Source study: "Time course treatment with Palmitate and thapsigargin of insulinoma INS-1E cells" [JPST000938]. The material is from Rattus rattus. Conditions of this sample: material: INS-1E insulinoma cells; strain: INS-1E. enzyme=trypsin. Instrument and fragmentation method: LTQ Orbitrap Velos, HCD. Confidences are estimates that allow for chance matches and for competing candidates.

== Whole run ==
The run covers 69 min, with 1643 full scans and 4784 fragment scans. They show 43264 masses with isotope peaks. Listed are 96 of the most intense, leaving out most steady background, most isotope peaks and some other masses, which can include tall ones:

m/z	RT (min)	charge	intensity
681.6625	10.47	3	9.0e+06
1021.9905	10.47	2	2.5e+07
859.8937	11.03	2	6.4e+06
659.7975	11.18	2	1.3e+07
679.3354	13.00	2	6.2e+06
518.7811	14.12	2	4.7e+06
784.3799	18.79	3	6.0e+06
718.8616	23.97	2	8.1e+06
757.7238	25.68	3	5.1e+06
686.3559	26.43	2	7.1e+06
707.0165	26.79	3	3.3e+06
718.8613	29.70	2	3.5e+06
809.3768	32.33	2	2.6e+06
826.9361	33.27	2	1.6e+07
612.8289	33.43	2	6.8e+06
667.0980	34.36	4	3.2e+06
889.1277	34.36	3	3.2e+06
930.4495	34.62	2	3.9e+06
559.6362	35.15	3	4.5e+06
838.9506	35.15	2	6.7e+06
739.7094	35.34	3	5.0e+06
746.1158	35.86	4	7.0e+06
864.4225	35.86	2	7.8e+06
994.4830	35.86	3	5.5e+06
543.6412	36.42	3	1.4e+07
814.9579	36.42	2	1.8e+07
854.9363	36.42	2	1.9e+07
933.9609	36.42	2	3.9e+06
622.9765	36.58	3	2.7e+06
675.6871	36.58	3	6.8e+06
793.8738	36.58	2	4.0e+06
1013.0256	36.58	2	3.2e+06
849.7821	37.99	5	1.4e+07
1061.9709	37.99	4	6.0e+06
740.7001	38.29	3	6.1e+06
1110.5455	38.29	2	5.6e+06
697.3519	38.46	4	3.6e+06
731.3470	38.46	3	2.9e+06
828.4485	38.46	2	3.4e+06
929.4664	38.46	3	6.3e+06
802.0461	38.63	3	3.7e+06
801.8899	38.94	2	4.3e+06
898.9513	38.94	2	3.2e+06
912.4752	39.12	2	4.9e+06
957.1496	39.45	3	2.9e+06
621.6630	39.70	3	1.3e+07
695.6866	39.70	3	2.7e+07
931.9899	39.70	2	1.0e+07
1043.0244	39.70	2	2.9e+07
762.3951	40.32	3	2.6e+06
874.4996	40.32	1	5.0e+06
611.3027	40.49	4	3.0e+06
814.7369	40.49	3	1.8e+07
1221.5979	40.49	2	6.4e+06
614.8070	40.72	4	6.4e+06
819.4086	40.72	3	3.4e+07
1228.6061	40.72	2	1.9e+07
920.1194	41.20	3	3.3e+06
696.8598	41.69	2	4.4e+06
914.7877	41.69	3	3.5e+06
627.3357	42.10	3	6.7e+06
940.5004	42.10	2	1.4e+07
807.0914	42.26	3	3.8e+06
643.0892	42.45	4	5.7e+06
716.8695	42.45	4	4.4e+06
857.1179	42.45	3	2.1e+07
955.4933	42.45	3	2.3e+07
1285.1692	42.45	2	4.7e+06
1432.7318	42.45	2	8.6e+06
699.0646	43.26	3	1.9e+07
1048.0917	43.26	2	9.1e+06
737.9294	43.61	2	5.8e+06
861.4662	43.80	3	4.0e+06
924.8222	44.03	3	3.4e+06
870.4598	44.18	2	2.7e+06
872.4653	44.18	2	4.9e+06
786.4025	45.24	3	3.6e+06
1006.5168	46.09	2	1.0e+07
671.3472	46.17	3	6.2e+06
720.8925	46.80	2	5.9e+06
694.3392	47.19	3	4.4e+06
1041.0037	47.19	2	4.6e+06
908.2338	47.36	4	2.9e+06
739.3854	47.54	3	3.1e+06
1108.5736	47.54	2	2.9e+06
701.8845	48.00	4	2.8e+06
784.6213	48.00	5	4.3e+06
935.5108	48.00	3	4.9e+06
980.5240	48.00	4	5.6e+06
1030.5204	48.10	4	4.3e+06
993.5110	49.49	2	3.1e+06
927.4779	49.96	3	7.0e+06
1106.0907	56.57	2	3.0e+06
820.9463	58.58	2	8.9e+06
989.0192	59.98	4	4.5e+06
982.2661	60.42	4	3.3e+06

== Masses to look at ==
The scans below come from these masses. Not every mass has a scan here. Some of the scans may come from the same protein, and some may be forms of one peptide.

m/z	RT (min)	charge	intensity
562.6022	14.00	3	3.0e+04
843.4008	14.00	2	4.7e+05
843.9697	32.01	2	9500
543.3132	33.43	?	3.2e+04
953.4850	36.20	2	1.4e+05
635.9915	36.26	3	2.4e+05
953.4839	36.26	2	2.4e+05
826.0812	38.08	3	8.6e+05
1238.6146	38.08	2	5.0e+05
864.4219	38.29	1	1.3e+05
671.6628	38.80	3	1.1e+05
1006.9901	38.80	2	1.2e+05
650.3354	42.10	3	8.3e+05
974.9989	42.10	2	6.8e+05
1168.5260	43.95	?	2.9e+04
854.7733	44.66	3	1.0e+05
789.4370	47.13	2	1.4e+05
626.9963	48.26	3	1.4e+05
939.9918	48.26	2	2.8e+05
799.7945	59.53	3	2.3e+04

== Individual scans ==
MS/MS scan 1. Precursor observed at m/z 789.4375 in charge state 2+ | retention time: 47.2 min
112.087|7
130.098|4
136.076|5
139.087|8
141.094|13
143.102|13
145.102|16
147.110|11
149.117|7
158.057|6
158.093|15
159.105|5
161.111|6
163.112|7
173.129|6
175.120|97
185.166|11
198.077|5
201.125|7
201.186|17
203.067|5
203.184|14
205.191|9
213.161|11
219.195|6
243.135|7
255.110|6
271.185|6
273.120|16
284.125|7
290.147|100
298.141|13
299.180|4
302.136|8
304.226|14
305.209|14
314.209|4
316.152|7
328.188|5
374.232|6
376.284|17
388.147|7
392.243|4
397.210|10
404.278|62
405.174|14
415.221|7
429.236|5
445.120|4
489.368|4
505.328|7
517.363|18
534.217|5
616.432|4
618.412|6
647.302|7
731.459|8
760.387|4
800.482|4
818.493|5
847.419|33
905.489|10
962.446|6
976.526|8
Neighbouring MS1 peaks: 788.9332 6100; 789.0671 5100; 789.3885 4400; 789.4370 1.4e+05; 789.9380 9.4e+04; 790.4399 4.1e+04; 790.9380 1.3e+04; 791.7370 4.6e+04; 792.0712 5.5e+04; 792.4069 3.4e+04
Leading candidate: [iTRAQ8plex]-VLVDSLLEDDR 0.99
What each peak is: immonium R-NH3 112.087 | y1-NH3 158.093 | internal SL-CO 173.129 | y1 175.120 | internal LV-CO 185.166 | internal SL 201.125 | internal DS 203.067 | internal LV 213.161 | internal LE 243.135 | y2-NH3 273.120 | internal VDS-H2O 284.125 | y2 290.147 | internal DSL-H2O 298.141 | internal VDS 302.136 | cleaved tag 305.209 | internal SLL 314.209 | internal DSL 316.152 | internal LVD 328.188 | a1 376.284 | y3-NH3 388.147 | b1 404.278 | y3 405.174 | internal LVDS 415.221 | internal DSLL 429.236 | a2 489.368 | b2 517.363 | y4 534.217 | b3 616.432 | y5 647.302 | b4 731.459 | y6 760.387 | b5-H2O 800.482 | b5 818.493 | y7 847.419 | y8 962.446

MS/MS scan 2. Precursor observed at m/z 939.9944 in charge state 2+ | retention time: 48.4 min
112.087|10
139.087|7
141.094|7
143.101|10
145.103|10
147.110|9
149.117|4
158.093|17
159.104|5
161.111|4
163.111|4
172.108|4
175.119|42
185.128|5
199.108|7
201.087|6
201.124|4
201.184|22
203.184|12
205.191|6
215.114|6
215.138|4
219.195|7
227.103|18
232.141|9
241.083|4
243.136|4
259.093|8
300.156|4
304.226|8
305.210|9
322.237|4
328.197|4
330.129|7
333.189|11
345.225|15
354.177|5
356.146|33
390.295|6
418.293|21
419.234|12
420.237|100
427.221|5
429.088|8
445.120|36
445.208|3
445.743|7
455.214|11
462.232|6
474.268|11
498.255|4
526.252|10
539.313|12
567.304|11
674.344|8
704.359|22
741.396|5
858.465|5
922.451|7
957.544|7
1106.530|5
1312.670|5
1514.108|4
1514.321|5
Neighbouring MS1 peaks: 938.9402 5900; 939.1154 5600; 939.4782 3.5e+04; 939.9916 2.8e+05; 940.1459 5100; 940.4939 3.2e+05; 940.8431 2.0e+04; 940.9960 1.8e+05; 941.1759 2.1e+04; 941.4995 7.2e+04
Leading candidate: [iTRAQ8plex]-DFPEEVAIAEELGR 0.99
What each peak is: immonium R-NH3 112.087 | y1-NH3 158.093 | y1 175.119 | y2-NH3 215.114 | y2 232.141 | internal EVA 300.156 | cleaved tag 305.210 | y3-NH3 328.197 | internal AEE 330.129 | y3 345.225 | internal PEE 356.146 | b1 420.237 | internal PEEV 455.214 | y4 474.268 | internal PEEVA 526.252 | a2 539.313 | b2 567.304 | y6 674.344 | y8 858.465 | b5 922.451 | y9 957.544 | y12 1312.670
Likely also present: [iTRAQ8plex]-ILGADTSVDLEETGR/2 at m/z 940.50, with y3 333.189 | y4 462.232 | y6 704.359 | y10 1106.530

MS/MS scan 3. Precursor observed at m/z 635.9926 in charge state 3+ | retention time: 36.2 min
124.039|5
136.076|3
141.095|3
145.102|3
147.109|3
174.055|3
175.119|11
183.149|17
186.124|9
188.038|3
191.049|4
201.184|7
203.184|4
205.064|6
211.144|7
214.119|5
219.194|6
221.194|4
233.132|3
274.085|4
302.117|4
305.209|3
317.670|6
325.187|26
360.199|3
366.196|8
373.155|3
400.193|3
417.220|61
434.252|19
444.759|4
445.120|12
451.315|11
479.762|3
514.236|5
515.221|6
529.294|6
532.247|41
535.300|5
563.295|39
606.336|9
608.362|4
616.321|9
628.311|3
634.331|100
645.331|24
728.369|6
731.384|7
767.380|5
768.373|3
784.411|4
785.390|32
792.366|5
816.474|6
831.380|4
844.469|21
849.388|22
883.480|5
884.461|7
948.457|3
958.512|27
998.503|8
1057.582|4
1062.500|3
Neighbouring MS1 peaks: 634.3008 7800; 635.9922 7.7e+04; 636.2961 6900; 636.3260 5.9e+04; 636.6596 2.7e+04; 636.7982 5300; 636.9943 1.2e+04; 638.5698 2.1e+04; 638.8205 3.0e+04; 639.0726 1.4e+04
Leading candidate: [iTRAQ8plex]-EEAPINVGM[Oxidation]LN[Deamidated]GGQR 0.99
What each peak is: y1 175.119 | internal PI-CO 183.149 | internal NV-CO 186.124 | internal GM[Oxidation] 205.064 | internal PI 211.144 | internal NV 214.119 | cleaved tag 305.209 | internal PIN 325.187 | y3 360.199 | y4-NH3 400.193 | y4 417.220 | b1 434.252 | y5-NH3 515.221 | y5 532.247 | a2 535.300 | b2 563.295 | a3 606.336 | b3-H2O 616.321 | y6-NH3 628.311 | b3 634.331 | y6 645.331 | y7-CH4SO 728.369 | b4 731.384 | y8-CH4SO 785.390 | y7 792.366 | a5 816.474 | b5 844.469 | y8 849.388 | y9-CH4SO 884.461 | y9 948.457 | b6 958.512 | y10-CH4SO 998.503 | b7 1057.582 | y10 1062.500

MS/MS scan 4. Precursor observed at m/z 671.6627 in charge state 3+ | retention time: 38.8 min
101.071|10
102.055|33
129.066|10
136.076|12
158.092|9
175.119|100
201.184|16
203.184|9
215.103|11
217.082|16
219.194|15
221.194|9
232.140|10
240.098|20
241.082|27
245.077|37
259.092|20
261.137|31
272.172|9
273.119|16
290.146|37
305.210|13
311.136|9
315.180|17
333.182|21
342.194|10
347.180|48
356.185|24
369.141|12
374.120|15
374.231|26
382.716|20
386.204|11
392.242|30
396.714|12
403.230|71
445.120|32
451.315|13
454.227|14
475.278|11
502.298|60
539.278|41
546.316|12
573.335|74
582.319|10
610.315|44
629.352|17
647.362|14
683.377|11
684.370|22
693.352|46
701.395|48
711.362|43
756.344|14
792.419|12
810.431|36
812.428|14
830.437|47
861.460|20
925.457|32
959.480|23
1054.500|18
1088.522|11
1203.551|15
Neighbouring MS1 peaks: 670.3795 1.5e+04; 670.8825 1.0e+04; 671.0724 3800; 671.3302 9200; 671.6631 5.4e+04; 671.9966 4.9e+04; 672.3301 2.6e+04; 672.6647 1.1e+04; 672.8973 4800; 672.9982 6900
Leading candidate: [iTRAQ8plex]-SM[Oxidation]ATVDEEEQAVLDR 0.99
What each peak is: immonium Q 101.071 | immonium E 102.055 | y1-NH3 158.092 | y1 175.119 | internal VD 215.103 | internal DE-CO 217.082 | internal EE-H2O 241.082 | internal DE 245.077 | internal EE 259.092 | y2-NH3 273.119 | y2 290.146 | cleaved tag 305.210 | y6-H2O^2+ 342.194 | internal DEE 374.120 | y3-NH3 386.204 | b1 392.242 | y3 403.230 | b2-CH4SO 475.278 | y4 502.298 | b2 539.278 | b3-CH4SO 546.316 | y5 573.335 | a3 582.319 | b3 610.315 | b4-CH4SO 647.362 | y6-H2O 683.377 | y6-NH3 684.370 | b4-H2O 693.352 | y6 701.395 | b4 711.362 | b5-H2O 792.419 | b5 810.431 | y7-H2O 812.428 | y7 830.437 | b6-CH4SO 861.460 | b6 925.457 | y8 959.480 | b7 1054.500 | y9 1088.522 | y10 1203.551

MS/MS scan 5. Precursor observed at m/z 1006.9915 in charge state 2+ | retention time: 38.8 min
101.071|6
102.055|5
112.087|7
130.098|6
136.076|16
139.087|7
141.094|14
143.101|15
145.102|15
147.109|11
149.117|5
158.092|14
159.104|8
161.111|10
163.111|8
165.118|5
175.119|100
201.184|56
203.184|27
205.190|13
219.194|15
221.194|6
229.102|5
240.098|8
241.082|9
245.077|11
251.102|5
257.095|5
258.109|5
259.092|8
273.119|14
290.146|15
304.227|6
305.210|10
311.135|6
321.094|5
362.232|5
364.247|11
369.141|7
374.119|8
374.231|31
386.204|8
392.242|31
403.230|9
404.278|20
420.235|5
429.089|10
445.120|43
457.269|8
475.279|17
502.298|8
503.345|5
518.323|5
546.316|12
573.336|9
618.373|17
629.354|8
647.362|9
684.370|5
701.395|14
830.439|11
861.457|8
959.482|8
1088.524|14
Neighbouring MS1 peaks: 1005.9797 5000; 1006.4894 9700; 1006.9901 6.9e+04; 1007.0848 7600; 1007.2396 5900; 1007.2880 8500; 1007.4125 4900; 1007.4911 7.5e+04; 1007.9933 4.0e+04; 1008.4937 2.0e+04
The same neutral mass as scan 4, in a different charge state and at about the same time. Recurring here: scan 4's y2, y3, y4, y5, y6, y7, y8 and y9.
Leading candidate: [iTRAQ8plex]-SM[Oxidation]ATVDEEEQAVLDR 0.99
What each peak is: immonium Q 101.071 | immonium E 102.055 | immonium R-NH3 112.087 | y1-NH3 158.092 | y1 175.119 | y2-NH3 273.119 | y2 290.146 | cleaved tag 305.210 | a1 364.247 | internal DEE 374.119 | y3-NH3 386.204 | b1 392.242 | y3 403.230 | b2-CH4SO 475.279 | y4 502.298 | b3-CH4SO 546.316 | y5 573.336 | b4-CH4SO 647.362 | y6-NH3 684.370 | y6 701.395 | y7 830.439 | b6-CH4SO 861.457 | y8 959.482 | y9 1088.524

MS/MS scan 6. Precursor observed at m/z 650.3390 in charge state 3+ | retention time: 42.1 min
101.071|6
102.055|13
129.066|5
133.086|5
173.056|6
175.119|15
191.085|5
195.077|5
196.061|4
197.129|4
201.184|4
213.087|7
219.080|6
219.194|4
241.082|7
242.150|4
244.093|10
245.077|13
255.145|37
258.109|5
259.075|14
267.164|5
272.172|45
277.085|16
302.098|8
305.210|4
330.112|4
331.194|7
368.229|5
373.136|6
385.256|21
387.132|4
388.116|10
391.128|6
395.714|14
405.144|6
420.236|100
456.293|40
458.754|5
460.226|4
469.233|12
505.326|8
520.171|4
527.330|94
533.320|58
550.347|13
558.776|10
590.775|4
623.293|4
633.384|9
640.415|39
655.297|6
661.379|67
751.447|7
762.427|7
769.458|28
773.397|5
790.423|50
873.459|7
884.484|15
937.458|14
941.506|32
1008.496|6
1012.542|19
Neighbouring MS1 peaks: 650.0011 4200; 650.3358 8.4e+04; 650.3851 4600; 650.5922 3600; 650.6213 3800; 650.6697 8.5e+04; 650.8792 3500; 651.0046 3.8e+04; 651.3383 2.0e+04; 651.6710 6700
Leading candidate: [iTRAQ8plex]-DLQEM[Oxidation]AGDEIAALPR 0.99
What each peak is: immonium Q 101.071 | immonium E 102.055 | internal AG 129.066 | internal GD 173.056 | y1 175.119 | internal M[Oxidation]A-CO 191.085 | internal M[Oxidation]A 219.080 | internal LQ 242.150 | internal AGD 244.093 | internal DE 245.077 | y2-NH3 255.145 | internal QE 258.109 | internal EM[Oxidation]-H2O 259.075 | y2 272.172 | internal EM[Oxidation] 277.085 | internal GDE 302.098 | cleaved tag 305.210 | y3-NH3 368.229 | internal AGDE 373.136 | y3 385.256 | internal QEM[Oxidation]-H2O 387.132 | internal M[Oxidation]AGD 391.128 | internal QEM[Oxidation] 405.144 | b1 420.236 | y4 456.293 | a2 505.326 | y5 527.330 | b2 533.320 | a3 633.384 | y6 640.415 | b3 661.379 | y7-H2O 751.447 | a4 762.427 | y7 769.458 | b4-NH3 773.397 | b4 790.423 | b5-CH4SO 873.459 | y8 884.484 | b5 937.458 | y9 941.506 | b6 1008.496 | y10 1012.542

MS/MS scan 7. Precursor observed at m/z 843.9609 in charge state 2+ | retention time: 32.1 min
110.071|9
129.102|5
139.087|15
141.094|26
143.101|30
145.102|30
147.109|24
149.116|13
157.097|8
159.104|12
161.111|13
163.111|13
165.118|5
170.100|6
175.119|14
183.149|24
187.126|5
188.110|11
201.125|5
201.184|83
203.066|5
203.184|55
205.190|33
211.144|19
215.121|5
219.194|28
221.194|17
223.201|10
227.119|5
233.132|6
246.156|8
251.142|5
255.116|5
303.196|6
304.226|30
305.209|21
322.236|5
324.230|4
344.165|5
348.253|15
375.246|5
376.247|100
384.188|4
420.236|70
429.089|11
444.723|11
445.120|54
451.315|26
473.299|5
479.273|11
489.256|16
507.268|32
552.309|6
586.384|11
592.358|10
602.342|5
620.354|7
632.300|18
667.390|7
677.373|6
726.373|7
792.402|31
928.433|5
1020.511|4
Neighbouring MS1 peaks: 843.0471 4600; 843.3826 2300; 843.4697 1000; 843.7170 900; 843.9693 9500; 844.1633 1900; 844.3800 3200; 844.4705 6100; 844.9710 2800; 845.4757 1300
Leading candidate: [iTRAQ8plex]-DSIGDIDSEK[iTRAQ8plex] 0.90
What each peak is: cleaved tag 305.209 | b1 420.236 | y1 451.315 | a2 479.273 | b2-H2O 489.256 | b2 507.268 | a3 592.358 | b3-H2O 602.342 | b3 620.354 | y3 667.390 | b4 677.373 | b5 792.402 | b7 1020.511

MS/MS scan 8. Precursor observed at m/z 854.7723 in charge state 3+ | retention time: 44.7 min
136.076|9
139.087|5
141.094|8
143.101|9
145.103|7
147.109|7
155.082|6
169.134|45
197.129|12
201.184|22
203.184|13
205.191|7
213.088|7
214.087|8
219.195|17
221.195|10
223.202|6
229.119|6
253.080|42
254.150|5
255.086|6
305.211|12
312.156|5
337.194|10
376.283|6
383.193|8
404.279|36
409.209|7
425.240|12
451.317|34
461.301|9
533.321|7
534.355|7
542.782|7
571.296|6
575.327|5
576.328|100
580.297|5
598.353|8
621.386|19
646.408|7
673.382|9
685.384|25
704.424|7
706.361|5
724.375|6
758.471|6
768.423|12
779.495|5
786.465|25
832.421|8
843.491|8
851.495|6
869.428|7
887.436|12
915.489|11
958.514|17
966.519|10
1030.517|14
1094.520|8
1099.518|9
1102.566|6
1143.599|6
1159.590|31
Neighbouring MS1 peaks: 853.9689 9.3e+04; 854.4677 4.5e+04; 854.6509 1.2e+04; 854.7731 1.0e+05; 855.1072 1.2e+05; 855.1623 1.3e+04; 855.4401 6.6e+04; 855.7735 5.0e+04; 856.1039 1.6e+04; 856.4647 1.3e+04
Leading candidate: [iTRAQ8plex]-VGDPLGDSGGPVLDFM[Oxidation]SM[Oxidation]K[iTRAQ8plex] 0.99
What each peak is: internal GP 155.082 | internal PV-CO 169.134 | internal PV 197.129 | internal DP 213.088 | internal LD 229.119 | internal GPV 254.150 | cleaved tag 305.211 | a1 376.283 | internal GDPL 383.193 | b1 404.279 | internal PVLD 425.240 | y1 451.317 | b2 461.301 | y2-CH4SO 534.355 | b3 576.328 | y2 598.353 | y3-CH4SO 621.386 | b4 673.382 | y3 685.384 | a5 758.471 | y4-CH4SO 768.423 | b5 786.465 | y4 832.421 | b6 843.491 | y5-CH4SO 915.489 | b7 958.514 | y6-CH4SO 1030.517 | y6 1094.520 | b9 1102.566 | y7-CH4SO 1143.599 | b10 1159.590

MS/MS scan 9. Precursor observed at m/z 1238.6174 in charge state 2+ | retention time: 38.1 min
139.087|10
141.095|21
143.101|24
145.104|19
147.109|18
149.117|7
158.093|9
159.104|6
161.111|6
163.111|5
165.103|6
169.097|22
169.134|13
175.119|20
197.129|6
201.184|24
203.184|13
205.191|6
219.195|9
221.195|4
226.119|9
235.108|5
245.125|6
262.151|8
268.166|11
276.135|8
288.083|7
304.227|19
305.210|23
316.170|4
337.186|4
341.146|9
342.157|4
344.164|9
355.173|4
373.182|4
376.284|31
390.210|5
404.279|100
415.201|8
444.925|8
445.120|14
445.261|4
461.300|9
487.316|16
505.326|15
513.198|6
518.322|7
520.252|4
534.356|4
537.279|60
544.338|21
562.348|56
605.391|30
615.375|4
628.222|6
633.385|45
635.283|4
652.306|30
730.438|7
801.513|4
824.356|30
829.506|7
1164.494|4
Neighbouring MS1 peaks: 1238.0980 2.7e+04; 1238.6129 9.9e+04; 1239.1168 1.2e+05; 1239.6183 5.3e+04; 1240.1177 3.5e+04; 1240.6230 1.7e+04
Leading candidate: [iTRAQ8plex]-VTGAPVPAVSEPQDGDDFQSR 0.99
What each peak is: y1-NH3 158.093 | internal AP 169.097 | internal PV-CO 169.134 | y1 175.119 | internal PV 197.129 | internal PQ 226.119 | y2-NH3 245.125 | y2 262.151 | internal APV 268.166 | internal FQ 276.135 | internal DGD 288.083 | cleaved tag 305.210 | internal PQD 341.146 | y3-NH3 373.182 | a1 376.284 | y3 390.210 | b1 404.279 | b2-H2O 487.316 | b2 505.326 | internal PQDGD 513.198 | y4-NH3 520.252 | a3 534.356 | y4 537.279 | b3-H2O 544.338 | b3 562.348 | a4 605.391 | b4-H2O 615.375 | internal PQDGDD 628.222 | b4 633.385 | y5-NH3 635.283 | y5 652.306 | b5 730.438 | a6 801.513 | y7 824.356 | b6 829.506 | y10 1164.494

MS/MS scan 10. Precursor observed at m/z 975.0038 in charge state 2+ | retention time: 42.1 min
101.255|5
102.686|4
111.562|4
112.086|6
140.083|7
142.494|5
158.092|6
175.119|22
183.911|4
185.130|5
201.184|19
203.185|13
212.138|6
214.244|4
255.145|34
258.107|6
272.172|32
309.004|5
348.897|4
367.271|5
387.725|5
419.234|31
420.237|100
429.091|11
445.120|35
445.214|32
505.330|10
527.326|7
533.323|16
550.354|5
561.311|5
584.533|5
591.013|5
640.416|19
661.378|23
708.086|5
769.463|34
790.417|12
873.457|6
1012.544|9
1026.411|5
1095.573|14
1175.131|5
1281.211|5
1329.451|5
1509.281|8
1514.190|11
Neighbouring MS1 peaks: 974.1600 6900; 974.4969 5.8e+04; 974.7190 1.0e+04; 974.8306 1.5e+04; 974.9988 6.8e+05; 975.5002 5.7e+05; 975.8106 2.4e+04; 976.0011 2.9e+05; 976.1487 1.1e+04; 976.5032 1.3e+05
The same neutral mass as scan 6, at another charge and at about the same time. The peaks in common include that scan's b3, b4, y1, y2, y5, y6, y7 and y10.
Leading candidate: [iTRAQ8plex]-DLQEM[Oxidation]AGDEIAALPR 0.99
What each peak is: immonium R-NH3 112.086 | y1-NH3 158.092 | y1 175.119 | internal IA 185.130 | y2-NH3 255.145 | internal QE 258.107 | y2 272.172 | b1 420.237 | a2 505.330 | y5 527.326 | b2 533.323 | y6 640.416 | b3 661.378 | y7 769.463 | b4 790.417 | b5-CH4SO 873.457 | y10 1012.544 | y11-CH4SO 1095.573

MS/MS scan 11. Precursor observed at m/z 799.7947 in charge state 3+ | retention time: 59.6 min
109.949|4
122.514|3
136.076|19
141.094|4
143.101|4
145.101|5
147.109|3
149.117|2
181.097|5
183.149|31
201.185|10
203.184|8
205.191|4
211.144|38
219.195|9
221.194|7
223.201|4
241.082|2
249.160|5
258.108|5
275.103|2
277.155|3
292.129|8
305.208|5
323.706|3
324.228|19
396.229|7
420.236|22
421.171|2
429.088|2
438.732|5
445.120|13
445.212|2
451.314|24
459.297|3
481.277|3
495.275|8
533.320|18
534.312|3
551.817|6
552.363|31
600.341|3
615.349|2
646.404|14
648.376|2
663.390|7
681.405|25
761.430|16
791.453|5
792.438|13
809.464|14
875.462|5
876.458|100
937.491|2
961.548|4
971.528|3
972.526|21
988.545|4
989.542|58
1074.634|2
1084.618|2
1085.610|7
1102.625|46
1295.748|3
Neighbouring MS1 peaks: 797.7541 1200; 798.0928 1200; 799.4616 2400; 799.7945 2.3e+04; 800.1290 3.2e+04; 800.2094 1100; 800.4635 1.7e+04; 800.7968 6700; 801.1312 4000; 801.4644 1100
Leading candidate: [iTRAQ8plex]-DLLDDILPLLYQETK[iTRAQ8plex] 0.99
What each peak is: immonium Y 136.076 | internal LP-CO 183.149 | internal LP 211.144 | internal LY-CO 249.160 | internal QE 258.108 | internal LY 277.155 | internal YQ 292.129 | cleaved tag 305.208 | internal ILP 324.228 | y4-H2O^2+ 396.229 | b1 420.236 | internal YQE 421.171 | y1 451.314 | b2 533.320 | y2 552.363 | internal PLLYQ 615.349 | b3 646.404 | y8^2+ 648.376 | y3-H2O 663.390 | y3 681.405 | b4 761.430 | y4-H2O 791.453 | y4-NH3 792.438 | y4 809.464 | b5 876.458 | a6 961.548 | b6-H2O 971.528 | y5 972.526 | b6 989.542 | a7 1074.634 | b7-H2O 1084.618 | y6 1085.610 | b7 1102.625 | y8 1295.748

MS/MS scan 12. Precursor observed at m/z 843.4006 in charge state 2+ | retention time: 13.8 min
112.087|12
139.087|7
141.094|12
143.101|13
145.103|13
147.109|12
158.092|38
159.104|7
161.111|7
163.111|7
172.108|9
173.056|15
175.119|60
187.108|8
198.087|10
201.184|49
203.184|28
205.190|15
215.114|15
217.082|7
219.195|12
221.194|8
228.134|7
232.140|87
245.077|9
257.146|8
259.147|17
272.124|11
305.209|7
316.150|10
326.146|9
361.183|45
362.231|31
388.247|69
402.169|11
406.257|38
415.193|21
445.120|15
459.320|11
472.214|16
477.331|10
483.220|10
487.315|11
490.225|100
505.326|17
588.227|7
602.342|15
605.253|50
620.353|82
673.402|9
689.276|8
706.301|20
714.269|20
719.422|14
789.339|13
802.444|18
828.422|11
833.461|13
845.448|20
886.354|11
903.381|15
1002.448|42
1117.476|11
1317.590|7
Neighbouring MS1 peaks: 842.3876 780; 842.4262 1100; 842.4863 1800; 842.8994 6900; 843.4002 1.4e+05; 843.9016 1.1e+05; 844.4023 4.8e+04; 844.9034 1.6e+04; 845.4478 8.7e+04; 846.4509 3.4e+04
Leading candidate: [iTRAQ8plex]-TVDVNM[Oxidation]TDEEGR 0.99
What each peak is: immonium R-NH3 112.087 | y1-NH3 158.092 | y1 175.119 | y2-NH3 215.114 | internal TD 217.082 | y2 232.140 | internal DE 245.077 | cleaved tag 305.209 | y3 361.183 | b1 406.257 | y4-H2O 472.214 | a2 477.331 | b2-H2O 487.315 | y4 490.225 | b2 505.326 | y5-NH3 588.227 | b3-H2O 602.342 | y5 605.253 | b3 620.353 | y6-NH3 689.276 | y6 706.301 | b4 719.422 | y7-CH4SO 789.339 | b5 833.461 | y8-CH4SO 903.381 | y9-CH4SO 1002.448 | y10-CH4SO 1117.476

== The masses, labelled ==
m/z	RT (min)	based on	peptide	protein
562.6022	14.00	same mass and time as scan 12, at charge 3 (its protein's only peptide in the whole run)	[iTRAQ8plex]-TVDVNM[Oxidation]TDEEGR	Acbd6 (rests on one peptide)
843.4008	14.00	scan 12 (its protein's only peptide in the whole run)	[iTRAQ8plex]-TVDVNM[Oxidation]TDEEGR	Acbd6 (rests on one peptide)
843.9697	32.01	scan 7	[iTRAQ8plex]-DSIGDIDSEK[iTRAQ8plex]	Ddhd2
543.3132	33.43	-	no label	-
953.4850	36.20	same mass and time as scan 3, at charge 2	[iTRAQ8plex]-EEAPINVGM[Oxidation]LN[Deamidated]GGQR	Ddhd2
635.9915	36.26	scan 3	[iTRAQ8plex]-EEAPINVGM[Oxidation]LN[Deamidated]GGQR	Ddhd2
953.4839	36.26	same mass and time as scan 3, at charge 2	[iTRAQ8plex]-EEAPINVGM[Oxidation]LN[Deamidated]GGQR	Ddhd2
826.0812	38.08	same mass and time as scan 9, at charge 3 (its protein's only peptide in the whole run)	[iTRAQ8plex]-VTGAPVPAVSEPQDGDDFQSR	Mrps2 (rests on one peptide)
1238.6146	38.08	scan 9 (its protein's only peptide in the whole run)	[iTRAQ8plex]-VTGAPVPAVSEPQDGDDFQSR	Mrps2 (rests on one peptide)
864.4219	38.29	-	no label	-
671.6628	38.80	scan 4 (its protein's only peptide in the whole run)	[iTRAQ8plex]-SM[Oxidation]ATVDEEEQAVLDR	Nudcd3 (rests on one peptide)
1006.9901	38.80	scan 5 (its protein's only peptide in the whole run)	[iTRAQ8plex]-SM[Oxidation]ATVDEEEQAVLDR	Nudcd3 (rests on one peptide)
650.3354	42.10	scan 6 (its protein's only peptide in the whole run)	[iTRAQ8plex]-DLQEM[Oxidation]AGDEIAALPR	Mrps14 (rests on one peptide)
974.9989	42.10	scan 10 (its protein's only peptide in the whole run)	[iTRAQ8plex]-DLQEM[Oxidation]AGDEIAALPR	Mrps14 (rests on one peptide)
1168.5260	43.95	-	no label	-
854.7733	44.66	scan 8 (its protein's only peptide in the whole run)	[iTRAQ8plex]-VGDPLGDSGGPVLDFM[Oxidation]SM[Oxidation]K[iTRAQ8plex]	Brd9 (rests on one peptide)
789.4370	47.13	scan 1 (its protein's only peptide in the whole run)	[iTRAQ8plex]-VLVDSLLEDDR	Nup205 (rests on one peptide)
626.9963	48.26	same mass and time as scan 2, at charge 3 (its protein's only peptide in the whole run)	[iTRAQ8plex]-DFPEEVAIAEELGR	Gcg (rests on one peptide)
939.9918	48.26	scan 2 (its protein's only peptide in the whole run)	[iTRAQ8plex]-DFPEEVAIAEELGR	Gcg (rests on one peptide)
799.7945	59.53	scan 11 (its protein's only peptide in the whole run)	[iTRAQ8plex]-DLLDDILPLLYQETK[iTRAQ8plex]	Cand2 (rests on one peptide)

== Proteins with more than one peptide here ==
- Scans 3 and 7: 2 peptides of DDHD domain containing 2 (Ddhd2, D3ZJ91, Rattus norvegicus). These scans cover residues 366-375 and 632-646 of its 699 residues.